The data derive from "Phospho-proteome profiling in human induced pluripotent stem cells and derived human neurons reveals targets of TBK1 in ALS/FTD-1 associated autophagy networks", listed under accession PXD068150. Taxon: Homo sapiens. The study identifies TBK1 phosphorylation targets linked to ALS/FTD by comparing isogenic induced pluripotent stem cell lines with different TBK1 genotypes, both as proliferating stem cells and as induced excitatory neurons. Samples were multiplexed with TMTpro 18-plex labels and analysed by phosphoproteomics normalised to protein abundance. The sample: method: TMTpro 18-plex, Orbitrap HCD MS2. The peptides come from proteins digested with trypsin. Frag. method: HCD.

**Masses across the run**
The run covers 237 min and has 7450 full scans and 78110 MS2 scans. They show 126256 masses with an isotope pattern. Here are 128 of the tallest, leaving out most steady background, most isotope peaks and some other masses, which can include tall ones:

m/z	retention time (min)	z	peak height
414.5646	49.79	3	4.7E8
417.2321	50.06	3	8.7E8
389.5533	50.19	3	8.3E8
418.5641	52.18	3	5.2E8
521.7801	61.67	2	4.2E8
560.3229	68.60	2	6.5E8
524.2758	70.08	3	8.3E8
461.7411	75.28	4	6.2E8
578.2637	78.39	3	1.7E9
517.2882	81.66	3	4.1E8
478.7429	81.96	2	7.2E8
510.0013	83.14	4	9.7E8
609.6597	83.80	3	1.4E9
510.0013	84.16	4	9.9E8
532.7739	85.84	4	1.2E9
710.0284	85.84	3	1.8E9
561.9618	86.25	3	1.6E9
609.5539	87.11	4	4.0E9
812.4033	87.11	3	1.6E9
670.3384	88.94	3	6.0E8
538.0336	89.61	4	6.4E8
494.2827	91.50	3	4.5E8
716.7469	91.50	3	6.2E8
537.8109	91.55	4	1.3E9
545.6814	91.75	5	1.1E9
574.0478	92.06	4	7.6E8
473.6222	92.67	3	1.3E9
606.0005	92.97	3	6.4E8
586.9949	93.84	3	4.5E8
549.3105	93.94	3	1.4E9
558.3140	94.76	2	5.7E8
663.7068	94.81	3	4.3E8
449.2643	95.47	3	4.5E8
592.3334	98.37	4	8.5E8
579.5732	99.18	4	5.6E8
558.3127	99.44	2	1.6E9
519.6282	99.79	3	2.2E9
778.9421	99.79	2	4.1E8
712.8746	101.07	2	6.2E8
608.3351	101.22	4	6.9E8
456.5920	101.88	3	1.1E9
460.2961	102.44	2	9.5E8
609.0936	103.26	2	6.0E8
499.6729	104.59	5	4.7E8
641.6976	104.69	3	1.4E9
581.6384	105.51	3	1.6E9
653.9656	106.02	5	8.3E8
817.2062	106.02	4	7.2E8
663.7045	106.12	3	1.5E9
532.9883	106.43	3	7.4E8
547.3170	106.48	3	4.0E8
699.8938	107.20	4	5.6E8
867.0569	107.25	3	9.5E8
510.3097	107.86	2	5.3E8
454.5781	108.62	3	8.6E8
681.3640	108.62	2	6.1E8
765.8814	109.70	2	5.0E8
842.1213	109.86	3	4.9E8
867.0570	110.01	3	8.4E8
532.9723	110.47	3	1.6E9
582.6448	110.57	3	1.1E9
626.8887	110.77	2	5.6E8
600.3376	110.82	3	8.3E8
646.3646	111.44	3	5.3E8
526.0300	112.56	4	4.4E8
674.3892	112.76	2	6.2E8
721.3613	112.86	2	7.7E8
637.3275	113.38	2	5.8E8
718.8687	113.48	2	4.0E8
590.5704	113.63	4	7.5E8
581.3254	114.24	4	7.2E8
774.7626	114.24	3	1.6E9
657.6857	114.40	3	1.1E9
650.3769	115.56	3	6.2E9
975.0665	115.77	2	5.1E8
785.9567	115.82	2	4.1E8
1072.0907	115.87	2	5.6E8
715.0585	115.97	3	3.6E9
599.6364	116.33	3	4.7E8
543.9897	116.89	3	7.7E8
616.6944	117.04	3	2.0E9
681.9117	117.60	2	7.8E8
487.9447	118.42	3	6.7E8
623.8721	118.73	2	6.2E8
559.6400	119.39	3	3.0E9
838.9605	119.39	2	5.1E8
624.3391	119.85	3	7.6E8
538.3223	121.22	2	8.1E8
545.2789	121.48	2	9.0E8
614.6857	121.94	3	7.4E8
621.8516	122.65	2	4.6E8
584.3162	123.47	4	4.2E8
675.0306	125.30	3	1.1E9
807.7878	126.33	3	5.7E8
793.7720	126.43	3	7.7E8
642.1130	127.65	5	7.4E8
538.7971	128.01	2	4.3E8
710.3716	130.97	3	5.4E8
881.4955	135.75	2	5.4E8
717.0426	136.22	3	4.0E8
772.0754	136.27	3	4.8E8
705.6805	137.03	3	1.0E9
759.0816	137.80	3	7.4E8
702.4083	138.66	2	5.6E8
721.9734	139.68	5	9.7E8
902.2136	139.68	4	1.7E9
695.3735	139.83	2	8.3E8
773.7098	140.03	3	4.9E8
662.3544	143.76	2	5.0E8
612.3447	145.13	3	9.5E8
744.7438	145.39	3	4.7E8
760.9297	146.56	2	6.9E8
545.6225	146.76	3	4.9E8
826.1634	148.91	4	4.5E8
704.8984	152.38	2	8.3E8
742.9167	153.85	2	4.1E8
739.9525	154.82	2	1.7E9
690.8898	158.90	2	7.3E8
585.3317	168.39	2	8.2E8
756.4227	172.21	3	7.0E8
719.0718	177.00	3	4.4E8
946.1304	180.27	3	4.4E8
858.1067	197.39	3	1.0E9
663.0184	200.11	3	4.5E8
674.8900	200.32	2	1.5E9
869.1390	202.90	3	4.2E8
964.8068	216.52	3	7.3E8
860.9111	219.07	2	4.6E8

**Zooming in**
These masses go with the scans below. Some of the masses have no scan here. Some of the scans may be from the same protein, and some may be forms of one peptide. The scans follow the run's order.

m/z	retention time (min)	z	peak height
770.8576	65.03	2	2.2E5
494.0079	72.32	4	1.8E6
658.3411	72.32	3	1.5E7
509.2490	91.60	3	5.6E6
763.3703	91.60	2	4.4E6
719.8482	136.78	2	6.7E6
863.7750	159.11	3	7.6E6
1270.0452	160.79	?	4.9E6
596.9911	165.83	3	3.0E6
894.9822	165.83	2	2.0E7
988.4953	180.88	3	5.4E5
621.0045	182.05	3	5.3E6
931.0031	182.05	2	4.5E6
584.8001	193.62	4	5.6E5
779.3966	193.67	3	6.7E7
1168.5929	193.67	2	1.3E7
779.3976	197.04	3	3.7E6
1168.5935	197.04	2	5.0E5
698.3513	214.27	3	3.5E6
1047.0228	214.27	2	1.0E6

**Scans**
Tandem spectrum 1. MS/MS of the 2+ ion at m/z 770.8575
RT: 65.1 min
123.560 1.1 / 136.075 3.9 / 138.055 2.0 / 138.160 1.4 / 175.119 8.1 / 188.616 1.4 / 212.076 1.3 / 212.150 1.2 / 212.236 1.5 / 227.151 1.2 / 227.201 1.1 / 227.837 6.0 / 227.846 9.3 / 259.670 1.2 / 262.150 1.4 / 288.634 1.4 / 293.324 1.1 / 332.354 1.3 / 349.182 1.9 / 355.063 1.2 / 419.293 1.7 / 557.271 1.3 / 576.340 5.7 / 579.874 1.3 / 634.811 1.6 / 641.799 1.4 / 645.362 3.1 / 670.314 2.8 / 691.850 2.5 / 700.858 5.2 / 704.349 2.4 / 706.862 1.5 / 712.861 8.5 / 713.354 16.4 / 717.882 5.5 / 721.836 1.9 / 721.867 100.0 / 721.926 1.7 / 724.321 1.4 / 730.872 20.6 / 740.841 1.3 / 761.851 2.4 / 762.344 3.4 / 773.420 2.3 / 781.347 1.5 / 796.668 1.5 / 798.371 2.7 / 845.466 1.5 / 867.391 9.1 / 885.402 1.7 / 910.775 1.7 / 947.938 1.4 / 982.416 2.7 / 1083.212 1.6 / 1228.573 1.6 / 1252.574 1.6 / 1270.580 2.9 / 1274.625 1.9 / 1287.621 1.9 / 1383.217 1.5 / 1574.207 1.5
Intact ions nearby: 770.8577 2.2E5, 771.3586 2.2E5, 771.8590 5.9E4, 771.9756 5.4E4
Ranked matches:
* (tmtpro)-RDS(ph)QGTYSSR: 95%
From: 182 kDa tankyrase-1-binding protein (TNKS1BP1, Q9C0C2)
Labelled peaks: 136.08: immonium Y, 175.12: y1, 262.15: y2, 349.18: y3, 576.34: b2, 634.81: b9-H3PO4++, 645.36: b3-H3PO4, 670.31: y6, 721.87: p-H3PO4++, 761.85: p-H2O++, 762.34: p-NH3++, 773.42: b4-H3PO4, 781.35: y7-NH3, 798.37: y7, 867.39: y8-H3PO4, 982.42: y9-H3PO4

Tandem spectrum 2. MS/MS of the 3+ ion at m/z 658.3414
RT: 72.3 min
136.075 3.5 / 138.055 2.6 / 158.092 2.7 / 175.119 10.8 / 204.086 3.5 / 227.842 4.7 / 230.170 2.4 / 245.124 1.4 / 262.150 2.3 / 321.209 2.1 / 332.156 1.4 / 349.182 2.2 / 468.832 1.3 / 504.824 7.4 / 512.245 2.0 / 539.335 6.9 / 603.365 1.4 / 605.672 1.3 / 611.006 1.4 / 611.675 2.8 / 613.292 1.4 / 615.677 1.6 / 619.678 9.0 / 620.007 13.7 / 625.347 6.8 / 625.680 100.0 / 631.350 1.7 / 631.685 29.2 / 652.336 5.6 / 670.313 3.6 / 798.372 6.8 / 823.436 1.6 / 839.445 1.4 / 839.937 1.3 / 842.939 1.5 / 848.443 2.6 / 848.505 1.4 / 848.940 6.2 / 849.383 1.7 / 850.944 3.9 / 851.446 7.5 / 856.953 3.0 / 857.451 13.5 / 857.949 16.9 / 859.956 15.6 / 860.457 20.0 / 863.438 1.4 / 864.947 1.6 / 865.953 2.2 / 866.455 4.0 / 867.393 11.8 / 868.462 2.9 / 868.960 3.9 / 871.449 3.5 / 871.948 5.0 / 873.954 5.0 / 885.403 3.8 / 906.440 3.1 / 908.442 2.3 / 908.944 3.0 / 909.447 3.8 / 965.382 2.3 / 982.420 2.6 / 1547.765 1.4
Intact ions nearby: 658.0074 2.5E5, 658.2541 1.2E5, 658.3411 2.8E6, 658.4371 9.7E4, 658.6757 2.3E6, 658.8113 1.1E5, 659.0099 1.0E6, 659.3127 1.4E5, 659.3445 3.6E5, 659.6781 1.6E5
Relative to scan 1, this peptide measures about 432.30 Da heavier. The peaks in common include that scan's y1, y2, y3, y6 and y7.
Ranked matches:
* (tmtpro)-K(tmtpro)RDS(ph)QGTYSSR: 99%
From: 182 kDa tankyrase-1-binding protein (TNKS1BP1, Q9C0C2)
Labelled peaks: 136.08: immonium Y, 158.09: y1-NH3, 175.12: y1, 245.12: y2-NH3, 262.15: y2, 332.16: y3-NH3, 349.18: y3, 504.82: b3++, 512.25: y4, 539.34: b4-H3PO4++, 603.37: b5-H3PO4++, 613.29: y5, 625.68: p-H3PO4+++, 652.34: p-H2O+++, 670.31: y6, 798.37: y7, 867.39: y8-H3PO4, 982.42: y9-H3PO4

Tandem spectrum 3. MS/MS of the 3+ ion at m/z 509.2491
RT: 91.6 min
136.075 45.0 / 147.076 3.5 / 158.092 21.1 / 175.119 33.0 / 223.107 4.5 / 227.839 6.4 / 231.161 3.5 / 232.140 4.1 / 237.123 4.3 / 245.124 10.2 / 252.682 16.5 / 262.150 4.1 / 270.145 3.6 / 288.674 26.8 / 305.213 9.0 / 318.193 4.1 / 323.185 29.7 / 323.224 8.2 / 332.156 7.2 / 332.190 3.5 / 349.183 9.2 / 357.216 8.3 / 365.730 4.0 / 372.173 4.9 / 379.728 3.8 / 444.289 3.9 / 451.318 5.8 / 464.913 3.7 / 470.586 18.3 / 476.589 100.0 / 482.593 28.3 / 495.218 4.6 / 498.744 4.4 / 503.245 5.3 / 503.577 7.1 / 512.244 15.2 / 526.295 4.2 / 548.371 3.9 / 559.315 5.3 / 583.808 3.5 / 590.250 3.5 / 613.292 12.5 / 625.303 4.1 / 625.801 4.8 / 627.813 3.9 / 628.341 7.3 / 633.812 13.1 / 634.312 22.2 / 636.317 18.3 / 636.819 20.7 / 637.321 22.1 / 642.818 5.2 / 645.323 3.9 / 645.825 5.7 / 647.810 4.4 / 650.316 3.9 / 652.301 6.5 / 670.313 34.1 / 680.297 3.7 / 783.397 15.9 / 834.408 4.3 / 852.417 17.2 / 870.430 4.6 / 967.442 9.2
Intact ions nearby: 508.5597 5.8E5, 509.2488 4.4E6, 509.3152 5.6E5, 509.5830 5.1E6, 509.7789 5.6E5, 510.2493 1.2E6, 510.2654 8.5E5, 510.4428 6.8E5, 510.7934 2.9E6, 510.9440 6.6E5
Ranked matches:
* (tmtpro)-RDS(ph)LGTYSSR: 99%
From: 182 kDa tankyrase-1-binding protein (TNKS1BP1, Q9C0C2)
Labelled peaks: 136.08: immonium Y, 158.09: y1-NH3, 175.12: y1, 231.16: b1++, 245.12: y2-NH3, 262.15: y2, 288.67: b2++, 305.21: tag ion, 323.19: b3-H3PO4++, 332.16: y3-NH3, 349.18: y3, 372.17: b3++, 379.73: b4-H3PO4++, 476.59: p-H3PO4+++, 495.22: y4-NH3, 498.74: b6-H2O++, 503.25: p-H2O+++, 503.58: p-NH3+++, 512.24: y4, 559.32: b2-NH3, 583.81: b8-H3PO4++, 613.29: y5, 652.30: y6-H2O, 670.31: y6, 783.40: y7, 852.42: y8-H3PO4, 967.44: y9-H3PO4

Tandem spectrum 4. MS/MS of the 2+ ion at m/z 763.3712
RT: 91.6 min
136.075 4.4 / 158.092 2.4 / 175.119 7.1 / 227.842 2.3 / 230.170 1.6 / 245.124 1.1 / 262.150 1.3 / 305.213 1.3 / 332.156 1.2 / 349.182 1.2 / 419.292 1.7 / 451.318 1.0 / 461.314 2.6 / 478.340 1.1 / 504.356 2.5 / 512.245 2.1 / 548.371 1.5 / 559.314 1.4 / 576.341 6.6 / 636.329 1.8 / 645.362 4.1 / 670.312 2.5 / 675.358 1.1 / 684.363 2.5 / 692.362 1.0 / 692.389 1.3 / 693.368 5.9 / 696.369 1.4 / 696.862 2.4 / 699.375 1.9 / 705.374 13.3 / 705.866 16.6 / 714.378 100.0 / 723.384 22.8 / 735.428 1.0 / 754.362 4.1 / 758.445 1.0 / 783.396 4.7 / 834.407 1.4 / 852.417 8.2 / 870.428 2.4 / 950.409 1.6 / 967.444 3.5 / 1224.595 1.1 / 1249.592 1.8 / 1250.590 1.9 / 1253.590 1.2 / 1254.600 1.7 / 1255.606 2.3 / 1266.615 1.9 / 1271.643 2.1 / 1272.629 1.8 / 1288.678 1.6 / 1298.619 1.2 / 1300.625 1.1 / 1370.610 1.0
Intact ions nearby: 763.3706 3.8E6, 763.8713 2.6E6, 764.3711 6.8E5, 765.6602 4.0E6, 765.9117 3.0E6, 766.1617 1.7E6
Same neutral mass as scan 3, in a different charge state and at about the same time. Shared peaks include that scan's y1, y2, y3, y4, y6 and y7.
Ranked matches:
* (tmtpro)-RDS(ph)LGTYSSR: 99%
From: 182 kDa tankyrase-1-binding protein (TNKS1BP1, Q9C0C2)
Labelled peaks: 136.08: immonium Y, 158.09: y1-NH3, 175.12: y1, 245.12: y2-NH3, 262.15: y2, 305.21: tag ion, 332.16: y3-NH3, 349.18: y3, 461.31: b1, 512.25: y4, 559.31: b2-NH3, 576.34: b2, 645.36: b3-H3PO4, 670.31: y6, 714.38: p-H3PO4++, 754.36: p-H2O++, 758.45: b4-H3PO4, 783.40: y7, 852.42: y8-H3PO4, 967.44: y9-H3PO4

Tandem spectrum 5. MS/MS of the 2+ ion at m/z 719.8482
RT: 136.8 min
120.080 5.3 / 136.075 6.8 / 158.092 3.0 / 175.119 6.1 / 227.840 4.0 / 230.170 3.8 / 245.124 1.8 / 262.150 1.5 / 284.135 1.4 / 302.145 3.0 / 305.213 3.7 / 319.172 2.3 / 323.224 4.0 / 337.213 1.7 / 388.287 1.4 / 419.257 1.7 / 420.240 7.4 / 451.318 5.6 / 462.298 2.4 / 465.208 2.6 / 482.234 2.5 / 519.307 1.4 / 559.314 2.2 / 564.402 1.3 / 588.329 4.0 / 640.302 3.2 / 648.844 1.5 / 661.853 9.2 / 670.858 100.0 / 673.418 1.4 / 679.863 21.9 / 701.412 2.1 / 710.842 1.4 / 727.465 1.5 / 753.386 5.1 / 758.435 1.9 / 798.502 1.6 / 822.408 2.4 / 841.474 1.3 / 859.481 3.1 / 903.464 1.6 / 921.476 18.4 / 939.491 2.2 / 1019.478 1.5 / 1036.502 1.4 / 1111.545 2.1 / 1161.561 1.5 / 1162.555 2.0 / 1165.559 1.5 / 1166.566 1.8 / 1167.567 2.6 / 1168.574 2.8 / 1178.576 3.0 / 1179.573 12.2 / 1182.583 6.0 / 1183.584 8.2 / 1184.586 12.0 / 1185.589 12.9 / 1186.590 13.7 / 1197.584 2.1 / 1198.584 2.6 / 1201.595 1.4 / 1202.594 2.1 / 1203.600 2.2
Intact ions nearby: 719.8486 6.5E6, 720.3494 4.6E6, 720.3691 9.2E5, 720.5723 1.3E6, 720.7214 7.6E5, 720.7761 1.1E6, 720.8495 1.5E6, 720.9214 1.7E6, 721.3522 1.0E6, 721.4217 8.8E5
Ranked matches:
* (tmtpro)-DVS(ph)LGTYGSR: 99%
From: 182 kDa tankyrase-1-binding protein (TNKS1BP1, Q9C0C2)
Labelled peaks: 136.08: immonium Y, 158.09: y1-NH3, 175.12: y1, 245.12: y2-NH3, 262.15: y2, 302.15: y3-NH3, 305.21: tag ion, 319.17: y3, 420.24: b1, 465.21: y4-NH3, 482.23: y4, 519.31: b2, 588.33: b3-H3PO4, 640.30: y6, 670.86: p-H3PO4++, 701.41: b4-H3PO4, 710.84: p-H2O++, 753.39: y7, 758.44: b5-H3PO4, 822.41: y8-H3PO4, 859.48: b6-H3PO4, 921.48: y9-H3PO4

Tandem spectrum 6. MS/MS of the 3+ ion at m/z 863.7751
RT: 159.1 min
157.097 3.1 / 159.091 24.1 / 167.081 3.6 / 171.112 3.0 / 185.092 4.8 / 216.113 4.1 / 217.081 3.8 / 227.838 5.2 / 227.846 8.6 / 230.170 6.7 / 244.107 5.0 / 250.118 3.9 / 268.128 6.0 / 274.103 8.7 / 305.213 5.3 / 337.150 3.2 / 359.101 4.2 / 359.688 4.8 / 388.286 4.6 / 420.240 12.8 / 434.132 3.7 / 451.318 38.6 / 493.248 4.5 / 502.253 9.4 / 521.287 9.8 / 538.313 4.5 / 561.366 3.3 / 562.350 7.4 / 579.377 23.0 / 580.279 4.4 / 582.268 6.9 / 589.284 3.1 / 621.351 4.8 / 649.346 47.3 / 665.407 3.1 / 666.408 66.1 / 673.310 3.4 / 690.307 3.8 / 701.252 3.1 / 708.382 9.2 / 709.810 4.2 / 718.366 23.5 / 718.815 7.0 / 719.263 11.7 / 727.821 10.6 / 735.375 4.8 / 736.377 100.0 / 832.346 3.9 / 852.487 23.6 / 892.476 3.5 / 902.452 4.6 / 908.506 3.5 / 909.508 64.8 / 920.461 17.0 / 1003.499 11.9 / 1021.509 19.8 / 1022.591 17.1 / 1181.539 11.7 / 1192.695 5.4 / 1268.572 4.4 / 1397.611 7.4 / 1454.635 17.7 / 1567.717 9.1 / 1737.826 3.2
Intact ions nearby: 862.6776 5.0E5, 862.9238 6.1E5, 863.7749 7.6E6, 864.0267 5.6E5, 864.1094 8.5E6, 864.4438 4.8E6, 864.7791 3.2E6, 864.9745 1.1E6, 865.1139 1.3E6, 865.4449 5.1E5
Ranked matches:
* (tmtpro)-DTQSPSTC(cam)SEGLLGWSQK(tmtpro): 99%
From: 182 kDa tankyrase-1-binding protein (TNKS1BP1, Q9C0C2)
Labelled peaks: 157.10: int SP-CO, 159.09: immonium W, 167.08: int SP-H2O, 171.11: int GL, 185.09: int SP, 216.11: int GW-CO, 217.08: int SE, 244.11: int GW, 274.10: int SEG, 305.21: tag ion, 420.24: b1, 434.13: int C(cam)SEG, 451.32: y1, 521.29: b2, 561.37: y2-H2O, 562.35: y2-NH3, 579.38: y2, 621.35: a3, 649.35: b3, 666.41: y3, 708.38: a4, 718.37: b4-H2O, 736.38: b4, 852.49: y4, 892.48: y5-NH3, 902.45: b6-H2O, 909.51: y5, 920.46: b6, 1003.50: b7-H2O, 1021.51: b7, 1022.59: y6, 1181.54: b8, 1192.70: y8, 1268.57: b9, 1397.61: b10, 1454.64: b11, 1567.72: b12, 1737.83: b14

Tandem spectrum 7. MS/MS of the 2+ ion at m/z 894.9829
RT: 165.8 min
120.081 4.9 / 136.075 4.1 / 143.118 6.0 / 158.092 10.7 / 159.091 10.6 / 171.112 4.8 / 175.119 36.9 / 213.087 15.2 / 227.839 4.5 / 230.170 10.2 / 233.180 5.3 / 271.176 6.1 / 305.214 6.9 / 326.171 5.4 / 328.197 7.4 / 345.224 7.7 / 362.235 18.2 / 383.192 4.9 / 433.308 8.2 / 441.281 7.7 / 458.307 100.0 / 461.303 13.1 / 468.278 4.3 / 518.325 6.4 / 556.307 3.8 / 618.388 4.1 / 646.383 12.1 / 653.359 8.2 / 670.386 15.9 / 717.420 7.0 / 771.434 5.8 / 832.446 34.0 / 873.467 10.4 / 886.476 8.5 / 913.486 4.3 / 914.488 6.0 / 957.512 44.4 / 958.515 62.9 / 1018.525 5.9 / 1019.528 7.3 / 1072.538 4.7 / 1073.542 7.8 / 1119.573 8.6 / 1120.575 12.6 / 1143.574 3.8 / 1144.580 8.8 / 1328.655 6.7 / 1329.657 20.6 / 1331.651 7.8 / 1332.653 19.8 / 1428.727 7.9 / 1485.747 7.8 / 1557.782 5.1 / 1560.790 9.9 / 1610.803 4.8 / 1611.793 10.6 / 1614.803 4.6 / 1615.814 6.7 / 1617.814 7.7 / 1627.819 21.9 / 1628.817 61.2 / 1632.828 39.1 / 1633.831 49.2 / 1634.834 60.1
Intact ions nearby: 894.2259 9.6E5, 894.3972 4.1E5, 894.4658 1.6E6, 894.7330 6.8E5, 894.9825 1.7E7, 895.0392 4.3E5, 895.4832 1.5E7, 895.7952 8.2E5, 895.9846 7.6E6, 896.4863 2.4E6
Ranked matches:
* (tmtpro)-GVGQADWTPDLGLR: 99%
From: 182 kDa tankyrase-1-binding protein (TNKS1BP1, Q9C0C2)
Labelled peaks: 143.12: int LG-CO, 158.09: y1-NH3, 159.09: immonium W, 171.11: int LG, 175.12: y1, 213.09: int PD, 271.18: y2-NH3, 305.21: tag ion, 326.17: int PDL, 328.20: y3-NH3, 345.22: y3, 362.24: b1, 383.19: int PDLG, 433.31: a2, 441.28: y4-NH3, 458.31: y4, 461.30: b2, 518.33: b3, 556.31: y5-NH3, 618.39: a4, 646.38: b4, 653.36: y6-NH3, 670.39: y6, 717.42: b5, 771.43: y7, 832.45: b6, 957.51: y8, 1018.53: b7, 1019.53: b7 isotope, 1072.54: y9, 1119.57: b8, 1143.57: y10, 1328.66: y12, 1331.65: b10

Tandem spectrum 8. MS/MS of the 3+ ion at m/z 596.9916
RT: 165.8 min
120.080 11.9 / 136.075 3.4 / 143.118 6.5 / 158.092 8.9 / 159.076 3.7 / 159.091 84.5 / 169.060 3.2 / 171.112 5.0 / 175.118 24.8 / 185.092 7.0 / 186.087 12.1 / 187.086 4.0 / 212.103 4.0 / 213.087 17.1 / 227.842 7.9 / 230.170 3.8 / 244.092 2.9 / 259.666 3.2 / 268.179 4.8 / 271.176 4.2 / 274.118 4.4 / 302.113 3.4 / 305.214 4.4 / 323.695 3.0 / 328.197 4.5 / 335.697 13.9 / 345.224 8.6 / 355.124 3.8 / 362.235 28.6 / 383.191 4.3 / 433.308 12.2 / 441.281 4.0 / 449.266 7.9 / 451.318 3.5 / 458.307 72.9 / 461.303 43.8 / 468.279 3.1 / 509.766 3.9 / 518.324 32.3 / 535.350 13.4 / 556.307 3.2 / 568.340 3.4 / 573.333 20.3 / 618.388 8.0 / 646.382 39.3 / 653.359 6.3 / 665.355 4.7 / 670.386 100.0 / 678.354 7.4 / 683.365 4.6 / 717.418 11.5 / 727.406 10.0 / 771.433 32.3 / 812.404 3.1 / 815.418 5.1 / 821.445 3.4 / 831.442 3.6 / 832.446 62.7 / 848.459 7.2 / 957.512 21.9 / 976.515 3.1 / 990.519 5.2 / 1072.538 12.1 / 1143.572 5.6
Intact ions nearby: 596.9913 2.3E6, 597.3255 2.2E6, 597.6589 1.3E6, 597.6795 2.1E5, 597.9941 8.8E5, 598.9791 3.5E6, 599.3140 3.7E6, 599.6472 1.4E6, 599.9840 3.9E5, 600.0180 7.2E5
The same neutral mass as scan 7, at another charge and at about the same time. Recurring here: scan 7's y1, y3, y4, y6, y7, y8, y9 and y10.
Ranked matches:
* (tmtpro)-GVGQADWTPDLGLR: 99%
From: 182 kDa tankyrase-1-binding protein (TNKS1BP1, Q9C0C2)
Labelled peaks: 143.12: int LG-CO, 158.09: y1-NH3, 159.09: immonium W, 171.11: int LG, 175.12: y1, 185.09: int PD-CO, 186.09: int GQ, 213.09: int PD, 271.18: y2-NH3, 274.12: int DW-CO, 302.11: int DW, 305.21: tag ion, 328.20: y3-NH3, 335.70: y6++, 345.22: y3, 362.24: b1, 383.19: int PDLG, 433.31: a2, 441.28: y4-NH3, 458.31: y4, 461.30: b2, 518.32: b3, 556.31: y5-NH3, 573.33: y5, 618.39: a4, 646.38: b4, 653.36: y6-NH3, 670.39: y6, 717.42: b5, 771.43: y7, 815.42: b6-NH3, 832.45: b6, 957.51: y8, 1072.54: y9, 1143.57: y10
Further peaks fit a co-eluting peptide: (tmtpro)-GSFSEQGINEFLR (3+), giving 449.27: b2, 678.35: y5, 683.37: b4, 812.40: b5, 848.46: y7, 976.52: y8

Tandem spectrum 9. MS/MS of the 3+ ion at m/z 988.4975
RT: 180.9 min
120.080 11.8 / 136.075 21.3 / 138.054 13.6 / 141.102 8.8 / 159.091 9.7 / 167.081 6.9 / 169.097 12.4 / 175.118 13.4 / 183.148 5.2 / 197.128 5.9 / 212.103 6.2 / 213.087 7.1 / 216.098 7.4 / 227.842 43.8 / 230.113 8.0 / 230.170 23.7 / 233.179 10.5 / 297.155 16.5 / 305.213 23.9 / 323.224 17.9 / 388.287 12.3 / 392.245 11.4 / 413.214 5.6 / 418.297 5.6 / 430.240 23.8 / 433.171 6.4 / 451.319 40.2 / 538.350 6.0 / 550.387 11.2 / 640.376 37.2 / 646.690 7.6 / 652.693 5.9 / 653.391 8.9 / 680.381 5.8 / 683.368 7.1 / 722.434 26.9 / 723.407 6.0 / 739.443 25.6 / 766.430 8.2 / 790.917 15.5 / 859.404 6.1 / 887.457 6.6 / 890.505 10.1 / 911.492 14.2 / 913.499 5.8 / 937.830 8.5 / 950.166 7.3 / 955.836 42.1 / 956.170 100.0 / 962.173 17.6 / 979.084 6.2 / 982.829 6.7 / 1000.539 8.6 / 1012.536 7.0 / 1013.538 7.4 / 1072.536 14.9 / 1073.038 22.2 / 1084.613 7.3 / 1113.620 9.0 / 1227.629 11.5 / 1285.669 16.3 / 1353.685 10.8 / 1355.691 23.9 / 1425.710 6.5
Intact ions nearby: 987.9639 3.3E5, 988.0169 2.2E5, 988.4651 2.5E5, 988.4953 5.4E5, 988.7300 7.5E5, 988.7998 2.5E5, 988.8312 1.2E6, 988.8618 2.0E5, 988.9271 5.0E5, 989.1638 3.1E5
Ranked matches:
* (tmtpro)-SYQFGIIGN(deam)DRVS(ph)GAGFSPSSK(tmtpro): 90%
From: 182 kDa tankyrase-1-binding protein (TNKS1BP1, Q9C0C2)
Labelled peaks: 120.08: immonium F, 136.08: immonium Y, 305.21: tag ion, 392.25: b1, 451.32: y1, 538.35: y2, 683.37: b3, 722.43: y4, 790.92: y13-H3PO4++, 887.46: b5, 955.84: p-H3PO4+++, 956.17: p-H3PO4+++ isotope, 1000.54: b6, 1072.54: b18-H3PO4++, 1073.04: b18-H3PO4++ isotope, 1113.62: b7, 1285.67: b9

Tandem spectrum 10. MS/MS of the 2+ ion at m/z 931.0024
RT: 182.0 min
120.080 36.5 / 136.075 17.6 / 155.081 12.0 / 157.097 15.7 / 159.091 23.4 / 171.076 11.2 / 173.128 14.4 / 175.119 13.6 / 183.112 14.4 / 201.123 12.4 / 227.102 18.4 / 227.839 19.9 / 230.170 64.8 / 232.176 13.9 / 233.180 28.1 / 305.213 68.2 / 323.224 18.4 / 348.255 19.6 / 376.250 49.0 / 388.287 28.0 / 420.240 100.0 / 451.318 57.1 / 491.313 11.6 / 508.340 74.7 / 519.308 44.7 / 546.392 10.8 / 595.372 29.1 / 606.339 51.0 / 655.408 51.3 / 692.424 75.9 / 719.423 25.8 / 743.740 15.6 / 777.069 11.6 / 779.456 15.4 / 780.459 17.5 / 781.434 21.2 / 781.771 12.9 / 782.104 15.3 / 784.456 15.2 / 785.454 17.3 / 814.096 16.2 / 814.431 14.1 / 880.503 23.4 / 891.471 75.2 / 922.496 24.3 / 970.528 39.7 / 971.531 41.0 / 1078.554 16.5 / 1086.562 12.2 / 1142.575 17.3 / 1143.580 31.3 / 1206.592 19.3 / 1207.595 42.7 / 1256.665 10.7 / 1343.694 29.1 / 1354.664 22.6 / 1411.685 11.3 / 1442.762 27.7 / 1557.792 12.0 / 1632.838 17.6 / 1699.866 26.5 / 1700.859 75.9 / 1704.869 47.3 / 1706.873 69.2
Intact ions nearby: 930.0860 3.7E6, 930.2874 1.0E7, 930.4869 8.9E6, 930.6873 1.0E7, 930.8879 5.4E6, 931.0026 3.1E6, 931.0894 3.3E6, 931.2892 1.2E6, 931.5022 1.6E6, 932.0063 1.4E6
Ranked matches:
* (tmtpro)-DVSLGDWEFGK(tmtpro): 99%
From: 182 kDa tankyrase-1-binding protein (TNKS1BP1, Q9C0C2)
Labelled peaks: 120.08: immonium F, 159.09: immonium W, 305.21: tag ion, 420.24: b1, 451.32: y1, 491.31: a2, 508.34: y2, 519.31: b2, 606.34: b3, 655.41: y3, 719.42: b4, 784.46: y4, 891.47: b6, 970.53: y5, 971.53: y5 isotope, 1142.58: y7, 1206.59: b8

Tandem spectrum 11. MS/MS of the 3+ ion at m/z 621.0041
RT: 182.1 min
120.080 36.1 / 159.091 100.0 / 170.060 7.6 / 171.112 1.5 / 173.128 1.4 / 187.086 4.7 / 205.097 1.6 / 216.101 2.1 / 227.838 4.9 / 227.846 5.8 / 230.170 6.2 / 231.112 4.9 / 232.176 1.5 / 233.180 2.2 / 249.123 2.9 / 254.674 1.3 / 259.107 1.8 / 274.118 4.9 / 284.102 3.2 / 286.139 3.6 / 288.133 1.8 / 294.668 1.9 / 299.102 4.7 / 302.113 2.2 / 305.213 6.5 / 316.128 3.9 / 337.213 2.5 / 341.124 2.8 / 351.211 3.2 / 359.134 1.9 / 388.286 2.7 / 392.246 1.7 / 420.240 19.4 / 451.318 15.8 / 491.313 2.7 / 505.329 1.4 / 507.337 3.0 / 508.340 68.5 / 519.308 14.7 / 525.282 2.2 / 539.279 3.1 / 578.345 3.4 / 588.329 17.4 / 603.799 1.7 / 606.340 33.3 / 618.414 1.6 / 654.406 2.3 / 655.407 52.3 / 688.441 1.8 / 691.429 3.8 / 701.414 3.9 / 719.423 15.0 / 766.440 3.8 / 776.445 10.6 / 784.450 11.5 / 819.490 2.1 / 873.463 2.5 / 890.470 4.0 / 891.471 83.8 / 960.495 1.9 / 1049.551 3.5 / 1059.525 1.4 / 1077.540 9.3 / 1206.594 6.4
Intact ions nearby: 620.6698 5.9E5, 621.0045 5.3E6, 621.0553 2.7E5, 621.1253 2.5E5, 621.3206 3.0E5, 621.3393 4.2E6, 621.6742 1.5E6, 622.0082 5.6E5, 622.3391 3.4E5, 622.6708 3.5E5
The same neutral mass as scan 10, at another charge and at about the same time. Recurring here: that scan's b3, b4, b6, b8, y1, y2, y3 and y4.
Ranked matches:
* (tmtpro)-DVSLGDWEFGK(tmtpro): 99%
From: 182 kDa tankyrase-1-binding protein (TNKS1BP1, Q9C0C2)
Labelled peaks: 120.08: immonium F, 159.09: immonium W, 171.11: int LG, 205.10: int FG, 254.67: y2++, 274.12: int DW-CO, 286.14: int LGD, 288.13: int WE-CO, 302.11: int DW, 305.21: tag ion, 316.13: int WE, 359.13: int GDW, 392.25: a1, 420.24: b1, 451.32: y1, 491.31: a2, 508.34: y2, 519.31: b2, 578.35: a3, 588.33: b3-H2O, 606.34: b3, 655.41: y3, 691.43: a4, 701.41: b4-H2O, 719.42: b4, 766.44: y4-H2O, 776.45: b5, 784.45: y4, 873.46: b6-H2O, 891.47: b6, 1049.55: a7, 1077.54: b7, 1206.59: b8

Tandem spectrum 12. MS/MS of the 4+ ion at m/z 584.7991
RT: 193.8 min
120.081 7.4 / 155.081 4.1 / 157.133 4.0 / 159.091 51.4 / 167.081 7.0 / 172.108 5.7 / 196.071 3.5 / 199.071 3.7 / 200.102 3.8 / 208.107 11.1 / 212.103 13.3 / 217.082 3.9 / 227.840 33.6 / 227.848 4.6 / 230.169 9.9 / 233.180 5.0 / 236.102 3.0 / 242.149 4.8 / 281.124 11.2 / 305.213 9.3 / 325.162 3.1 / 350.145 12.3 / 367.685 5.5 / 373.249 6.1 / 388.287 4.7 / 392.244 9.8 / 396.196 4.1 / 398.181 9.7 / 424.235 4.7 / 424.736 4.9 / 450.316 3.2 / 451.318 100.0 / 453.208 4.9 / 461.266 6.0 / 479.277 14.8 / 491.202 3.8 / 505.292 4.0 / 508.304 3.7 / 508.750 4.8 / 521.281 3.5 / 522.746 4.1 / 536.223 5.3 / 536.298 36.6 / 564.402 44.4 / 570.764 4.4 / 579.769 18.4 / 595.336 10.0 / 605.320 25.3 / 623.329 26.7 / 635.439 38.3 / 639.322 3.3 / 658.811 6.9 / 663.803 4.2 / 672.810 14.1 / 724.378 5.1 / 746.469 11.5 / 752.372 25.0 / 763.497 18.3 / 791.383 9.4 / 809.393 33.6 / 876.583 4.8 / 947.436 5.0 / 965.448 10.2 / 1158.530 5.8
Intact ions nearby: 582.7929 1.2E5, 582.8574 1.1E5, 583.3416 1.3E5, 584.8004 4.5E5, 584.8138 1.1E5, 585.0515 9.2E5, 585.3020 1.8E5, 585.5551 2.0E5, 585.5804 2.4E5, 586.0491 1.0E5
Ranked matches:
* (tmtpro)-SSGSEGSS(ph)PNWLQALK(tmtpro): 85%
* (tmtpro)-SSGSEGS(ph)SPNWLQALK(tmtpro): 15%
From: 182 kDa tankyrase-1-binding protein (TNKS1BP1, Q9C0C2)
Labelled peaks under the best match: 159.09: immonium W, 172.11: int QA-CO, 199.07: int SE-H2O, 200.10: int QA, 212.10: int PN, 217.08: int SE, 242.15: int LQ, 305.21: tag ion, 392.24: b1, 398.18: int PNW, 451.32: y1, 461.27: b2-H2O, 479.28: b2, 508.30: a3, 536.30: b3, 564.40: y2, 595.34: a4, 605.32: b4-H2O, 623.33: b4, 635.44: y3, 639.32: int PNWLQ, 724.38: a5, 746.47: y4-NH3, 752.37: b5, 763.50: y4, 791.38: b6-H2O, 809.39: b6, 876.58: y5, 965.45: b8-H3PO4

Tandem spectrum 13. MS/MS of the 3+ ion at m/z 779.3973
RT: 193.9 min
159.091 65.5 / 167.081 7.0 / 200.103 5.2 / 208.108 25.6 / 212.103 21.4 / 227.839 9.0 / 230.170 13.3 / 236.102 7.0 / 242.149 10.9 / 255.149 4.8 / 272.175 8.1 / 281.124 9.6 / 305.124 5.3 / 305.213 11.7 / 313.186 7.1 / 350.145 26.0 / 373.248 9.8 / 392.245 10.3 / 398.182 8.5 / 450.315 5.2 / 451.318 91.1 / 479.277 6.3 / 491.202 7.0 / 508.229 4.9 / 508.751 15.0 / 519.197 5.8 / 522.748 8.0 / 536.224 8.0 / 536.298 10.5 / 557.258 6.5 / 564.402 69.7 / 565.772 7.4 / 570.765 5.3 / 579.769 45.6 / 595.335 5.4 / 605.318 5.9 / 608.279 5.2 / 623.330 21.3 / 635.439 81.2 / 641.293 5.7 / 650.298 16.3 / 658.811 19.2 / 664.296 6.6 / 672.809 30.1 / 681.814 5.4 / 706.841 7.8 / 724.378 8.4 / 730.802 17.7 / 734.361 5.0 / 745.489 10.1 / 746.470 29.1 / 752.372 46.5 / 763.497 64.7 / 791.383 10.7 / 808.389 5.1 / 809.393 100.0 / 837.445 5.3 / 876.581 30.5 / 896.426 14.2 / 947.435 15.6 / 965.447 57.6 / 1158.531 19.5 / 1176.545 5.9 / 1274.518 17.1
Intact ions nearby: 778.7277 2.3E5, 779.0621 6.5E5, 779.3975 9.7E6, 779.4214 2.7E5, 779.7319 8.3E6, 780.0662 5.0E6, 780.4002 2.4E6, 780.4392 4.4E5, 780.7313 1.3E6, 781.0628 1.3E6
The same neutral mass as scan 12, at another charge and at about the same time. The peaks in common include that scan's b4, b5, b6, y1, y2, y3, y4 and y5.
Ranked matches:
* (tmtpro)-SSGSEGSS(ph)PNWLQALK(tmtpro): 99%
From: 182 kDa tankyrase-1-binding protein (TNKS1BP1, Q9C0C2)
Labelled peaks: 159.09: immonium W, 200.10: int QA, 212.10: int PN, 242.15: int LQ, 305.21: tag ion, 313.19: int LQA, 392.25: b1, 398.18: int PNW, 451.32: y1, 479.28: b2, 536.30: b3, 564.40: y2, 595.34: a4, 605.32: b4-H2O, 623.33: b4, 635.44: y3, 724.38: a5, 734.36: b5-H2O, 745.49: y4-H2O, 746.47: y4-NH3, 752.37: b5, 763.50: y4, 791.38: b6-H2O, 809.39: b6, 876.58: y5, 896.43: b7, 965.45: b8-H3PO4, 1176.55: b10-H3PO4, 1274.52: b10

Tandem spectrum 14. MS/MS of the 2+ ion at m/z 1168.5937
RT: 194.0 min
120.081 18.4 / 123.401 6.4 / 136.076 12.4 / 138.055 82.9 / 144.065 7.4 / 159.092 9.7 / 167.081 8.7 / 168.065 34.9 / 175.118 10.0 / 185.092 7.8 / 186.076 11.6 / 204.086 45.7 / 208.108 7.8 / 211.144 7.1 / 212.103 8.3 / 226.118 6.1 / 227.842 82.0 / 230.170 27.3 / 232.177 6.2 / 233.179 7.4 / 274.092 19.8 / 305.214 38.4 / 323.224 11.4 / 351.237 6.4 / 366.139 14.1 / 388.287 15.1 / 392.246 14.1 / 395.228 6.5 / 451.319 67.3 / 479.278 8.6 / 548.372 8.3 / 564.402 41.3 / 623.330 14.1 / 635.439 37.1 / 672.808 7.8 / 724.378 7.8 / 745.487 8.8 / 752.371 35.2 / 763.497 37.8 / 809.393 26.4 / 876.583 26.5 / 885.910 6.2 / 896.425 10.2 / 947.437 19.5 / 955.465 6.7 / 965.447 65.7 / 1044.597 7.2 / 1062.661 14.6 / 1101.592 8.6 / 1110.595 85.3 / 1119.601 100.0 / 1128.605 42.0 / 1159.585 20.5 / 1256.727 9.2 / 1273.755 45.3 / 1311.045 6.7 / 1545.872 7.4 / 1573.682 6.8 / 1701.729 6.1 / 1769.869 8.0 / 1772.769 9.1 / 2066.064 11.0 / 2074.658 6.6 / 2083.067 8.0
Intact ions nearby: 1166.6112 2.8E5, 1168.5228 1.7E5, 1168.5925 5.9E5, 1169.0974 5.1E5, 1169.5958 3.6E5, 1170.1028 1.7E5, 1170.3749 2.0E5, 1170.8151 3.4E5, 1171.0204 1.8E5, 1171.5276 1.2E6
The same neutral mass as scan 13, in a different charge state and at about the same time. Shared peaks include that scan's b5, b6, b7, y1, y2, y3, y4 and y5.
Ranked matches:
* (tmtpro)-SSGSEGSS(ph)PNWLQALK(tmtpro): 98%
From: 182 kDa tankyrase-1-binding protein (TNKS1BP1, Q9C0C2)
Labelled peaks: 159.09: immonium W, 212.10: int PN, 305.21: tag ion, 392.25: b1, 451.32: y1, 479.28: b2, 564.40: y2, 623.33: b4, 635.44: y3, 724.38: a5, 745.49: y4-H2O, 752.37: b5, 763.50: y4, 809.39: b6, 876.58: y5, 896.43: b7, 965.45: b8-H3PO4, 1062.66: y6, 1119.60: p-H3PO4++, 1159.59: p-H2O++, 1256.73: y8-NH3, 1273.76: y8, 1573.68: b12, 1701.73: b13, 1772.77: b14

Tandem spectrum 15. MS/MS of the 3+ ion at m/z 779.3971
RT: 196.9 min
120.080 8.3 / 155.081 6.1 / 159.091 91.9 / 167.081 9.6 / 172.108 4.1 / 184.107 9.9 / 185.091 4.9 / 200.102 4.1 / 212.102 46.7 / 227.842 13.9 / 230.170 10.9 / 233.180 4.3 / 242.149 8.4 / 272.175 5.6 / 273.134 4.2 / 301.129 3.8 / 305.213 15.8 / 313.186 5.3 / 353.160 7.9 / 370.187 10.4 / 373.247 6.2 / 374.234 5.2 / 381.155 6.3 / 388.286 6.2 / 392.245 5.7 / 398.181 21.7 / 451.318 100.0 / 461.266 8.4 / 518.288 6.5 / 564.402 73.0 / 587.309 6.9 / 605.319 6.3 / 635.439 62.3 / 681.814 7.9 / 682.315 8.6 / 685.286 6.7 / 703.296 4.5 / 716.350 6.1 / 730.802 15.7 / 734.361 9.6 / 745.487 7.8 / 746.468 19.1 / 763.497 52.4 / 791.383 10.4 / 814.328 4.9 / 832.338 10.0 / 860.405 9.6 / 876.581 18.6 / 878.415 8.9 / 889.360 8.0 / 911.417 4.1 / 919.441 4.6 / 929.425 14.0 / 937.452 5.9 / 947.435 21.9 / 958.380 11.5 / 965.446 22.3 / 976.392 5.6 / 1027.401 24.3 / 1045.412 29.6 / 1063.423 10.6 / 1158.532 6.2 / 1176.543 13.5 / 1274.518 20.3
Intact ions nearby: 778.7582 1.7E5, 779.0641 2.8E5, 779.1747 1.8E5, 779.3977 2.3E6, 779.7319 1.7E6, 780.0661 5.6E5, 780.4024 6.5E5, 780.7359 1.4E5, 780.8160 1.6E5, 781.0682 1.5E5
The same precursor as scan 13, but 3 min later. A modification may sit on another residue here, which would move the fragments between the two sites. Shared peaks include that scan's b1, b10, y1, y2, y3, y4 and y5.
Ranked matches:
* (tmtpro)-SS(ph)GSEGSSPNWLQALK(tmtpro): 85%
* (tmtpro)-S(ph)SGSEGSSPNWLQALK(tmtpro): 10%
From: 182 kDa tankyrase-1-binding protein (TNKS1BP1, Q9C0C2)
Labelled peaks under the best match: 159.09: immonium W, 167.08: int SP-H2O, 172.11: int QA-CO, 184.11: int PN-CO, 185.09: int SP, 200.10: int QA, 212.10: int PN, 242.15: int LQ, 273.13: int NW-CO, 301.13: int NW, 305.21: tag ion, 313.19: int LQA, 392.25: b1, 398.18: int PNW, 451.32: y1, 461.27: b2-H3PO4, 518.29: b3-H3PO4, 564.40: y2, 605.32: b4-H3PO4, 635.44: y3, 685.29: b4-H2O, 703.30: b4, 734.36: b5-H3PO4, 745.49: y4-H2O, 746.47: y4-NH3, 763.50: y4, 791.38: b6-H3PO4, 814.33: b5-H2O, 832.34: b5, 876.58: y5, 878.42: b7-H3PO4, 889.36: b6, 958.38: b7-H2O, 965.45: b8-H3PO4, 976.39: b7, 1045.41: b8-H2O, 1063.42: b8, 1176.54: b10-H3PO4, 1274.52: b10

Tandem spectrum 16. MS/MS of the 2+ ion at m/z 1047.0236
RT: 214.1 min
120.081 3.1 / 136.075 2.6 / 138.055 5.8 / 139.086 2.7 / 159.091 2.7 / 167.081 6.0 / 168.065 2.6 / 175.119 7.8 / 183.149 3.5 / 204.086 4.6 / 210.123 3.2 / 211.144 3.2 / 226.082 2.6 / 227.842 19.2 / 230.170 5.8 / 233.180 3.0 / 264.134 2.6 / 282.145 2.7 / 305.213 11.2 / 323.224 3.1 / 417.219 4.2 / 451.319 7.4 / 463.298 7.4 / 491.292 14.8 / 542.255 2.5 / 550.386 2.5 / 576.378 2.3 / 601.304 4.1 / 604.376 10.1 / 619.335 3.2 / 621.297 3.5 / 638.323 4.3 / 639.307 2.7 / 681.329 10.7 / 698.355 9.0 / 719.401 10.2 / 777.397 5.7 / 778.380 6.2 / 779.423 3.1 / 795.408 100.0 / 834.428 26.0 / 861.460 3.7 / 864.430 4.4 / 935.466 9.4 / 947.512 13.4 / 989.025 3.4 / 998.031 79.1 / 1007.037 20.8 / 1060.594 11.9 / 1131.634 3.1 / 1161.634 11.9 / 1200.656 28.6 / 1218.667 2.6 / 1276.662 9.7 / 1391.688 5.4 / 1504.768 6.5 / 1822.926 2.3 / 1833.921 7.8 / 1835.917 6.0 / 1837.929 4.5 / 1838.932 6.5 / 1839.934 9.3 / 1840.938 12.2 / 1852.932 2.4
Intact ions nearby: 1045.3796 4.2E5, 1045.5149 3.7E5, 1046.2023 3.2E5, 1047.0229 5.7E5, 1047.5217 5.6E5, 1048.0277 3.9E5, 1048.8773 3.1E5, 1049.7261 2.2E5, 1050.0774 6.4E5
Ranked matches:
* (tmtpro)-WLDDLLAS(ph)PPPSGGGAR: 99%
From: 182 kDa tankyrase-1-binding protein (TNKS1BP1, Q9C0C2)
Labelled peaks: 159.09: immonium W, 175.12: y1, 264.13: int PPS-H2O, 282.15: int PPS, 305.21: tag ion, 417.22: y5, 463.30: a1, 491.29: b1, 576.38: a2, 601.30: y7, 604.38: b2, 681.33: y8-NH3, 698.36: y8, 719.40: b3, 777.40: y9-H2O, 778.38: y9-NH3, 795.41: y9, 834.43: b4, 864.43: y10-H3PO4, 935.47: y11-H3PO4, 947.51: b5, 998.03: p-H3PO4++, 1060.59: b6, 1131.63: b7, 1161.63: y13-H3PO4, 1200.66: b8-H3PO4, 1276.66: y14-H3PO4, 1391.69: y15-H3PO4, 1504.77: y16-H3PO4

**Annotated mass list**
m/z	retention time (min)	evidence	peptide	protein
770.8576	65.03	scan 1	(tmtpro)-RDS(ph)QGTYSSR	TNKS1BP1
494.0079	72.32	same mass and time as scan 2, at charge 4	(tmtpro)-K(tmtpro)RDS(ph)QGTYSSR	TNKS1BP1
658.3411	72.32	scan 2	(tmtpro)-K(tmtpro)RDS(ph)QGTYSSR	TNKS1BP1
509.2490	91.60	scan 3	(tmtpro)-RDS(ph)LGTYSSR	TNKS1BP1
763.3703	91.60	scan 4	(tmtpro)-RDS(ph)LGTYSSR	TNKS1BP1
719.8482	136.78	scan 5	(tmtpro)-DVS(ph)LGTYGSR	TNKS1BP1
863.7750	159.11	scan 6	(tmtpro)-DTQSPSTC(cam)SEGLLGWSQK(tmtpro)	TNKS1BP1
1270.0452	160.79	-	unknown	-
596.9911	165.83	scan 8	(tmtpro)-GVGQADWTPDLGLR	TNKS1BP1
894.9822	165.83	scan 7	(tmtpro)-GVGQADWTPDLGLR	TNKS1BP1
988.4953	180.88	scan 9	(tmtpro)-SYQFGIIGN(deam)DRVS(ph)GAGFSPSSK(tmtpro)	TNKS1BP1
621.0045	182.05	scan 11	(tmtpro)-DVSLGDWEFGK(tmtpro)	TNKS1BP1
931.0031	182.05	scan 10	(tmtpro)-DVSLGDWEFGK(tmtpro)	TNKS1BP1
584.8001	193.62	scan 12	(tmtpro)-SSGSEGSS(ph)PNWLQALK(tmtpro) (site uncertain)	TNKS1BP1
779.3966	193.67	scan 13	(tmtpro)-SSGSEGSS(ph)PNWLQALK(tmtpro)	TNKS1BP1
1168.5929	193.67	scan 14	(tmtpro)-SSGSEGSS(ph)PNWLQALK(tmtpro)	TNKS1BP1
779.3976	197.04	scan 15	(tmtpro)-SS(ph)GSEGSSPNWLQALK(tmtpro) (site uncertain)	TNKS1BP1
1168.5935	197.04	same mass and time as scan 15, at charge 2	(tmtpro)-SS(ph)GSEGSSPNWLQALK(tmtpro) (site uncertain)	TNKS1BP1
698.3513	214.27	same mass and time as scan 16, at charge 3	(tmtpro)-WLDDLLAS(ph)PPPSGGGAR	TNKS1BP1
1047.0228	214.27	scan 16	(tmtpro)-WLDDLLAS(ph)PPPSGGGAR	TNKS1BP1

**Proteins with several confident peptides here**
- Scans 1, 2, 3, 4, 5, 6, 7, 8, 9, 10, 11, 12, 13, 14, 15 and 16: 10 peptides of 182 kDa tankyrase-1-binding protein (TNKS1BP1, Q9C0C2). These scans cover residues 684-700, 709-726, 848-858, 870-890, 934-943, 1121-1142, 1275-1288 and 1708-1723 of its 1729 residues.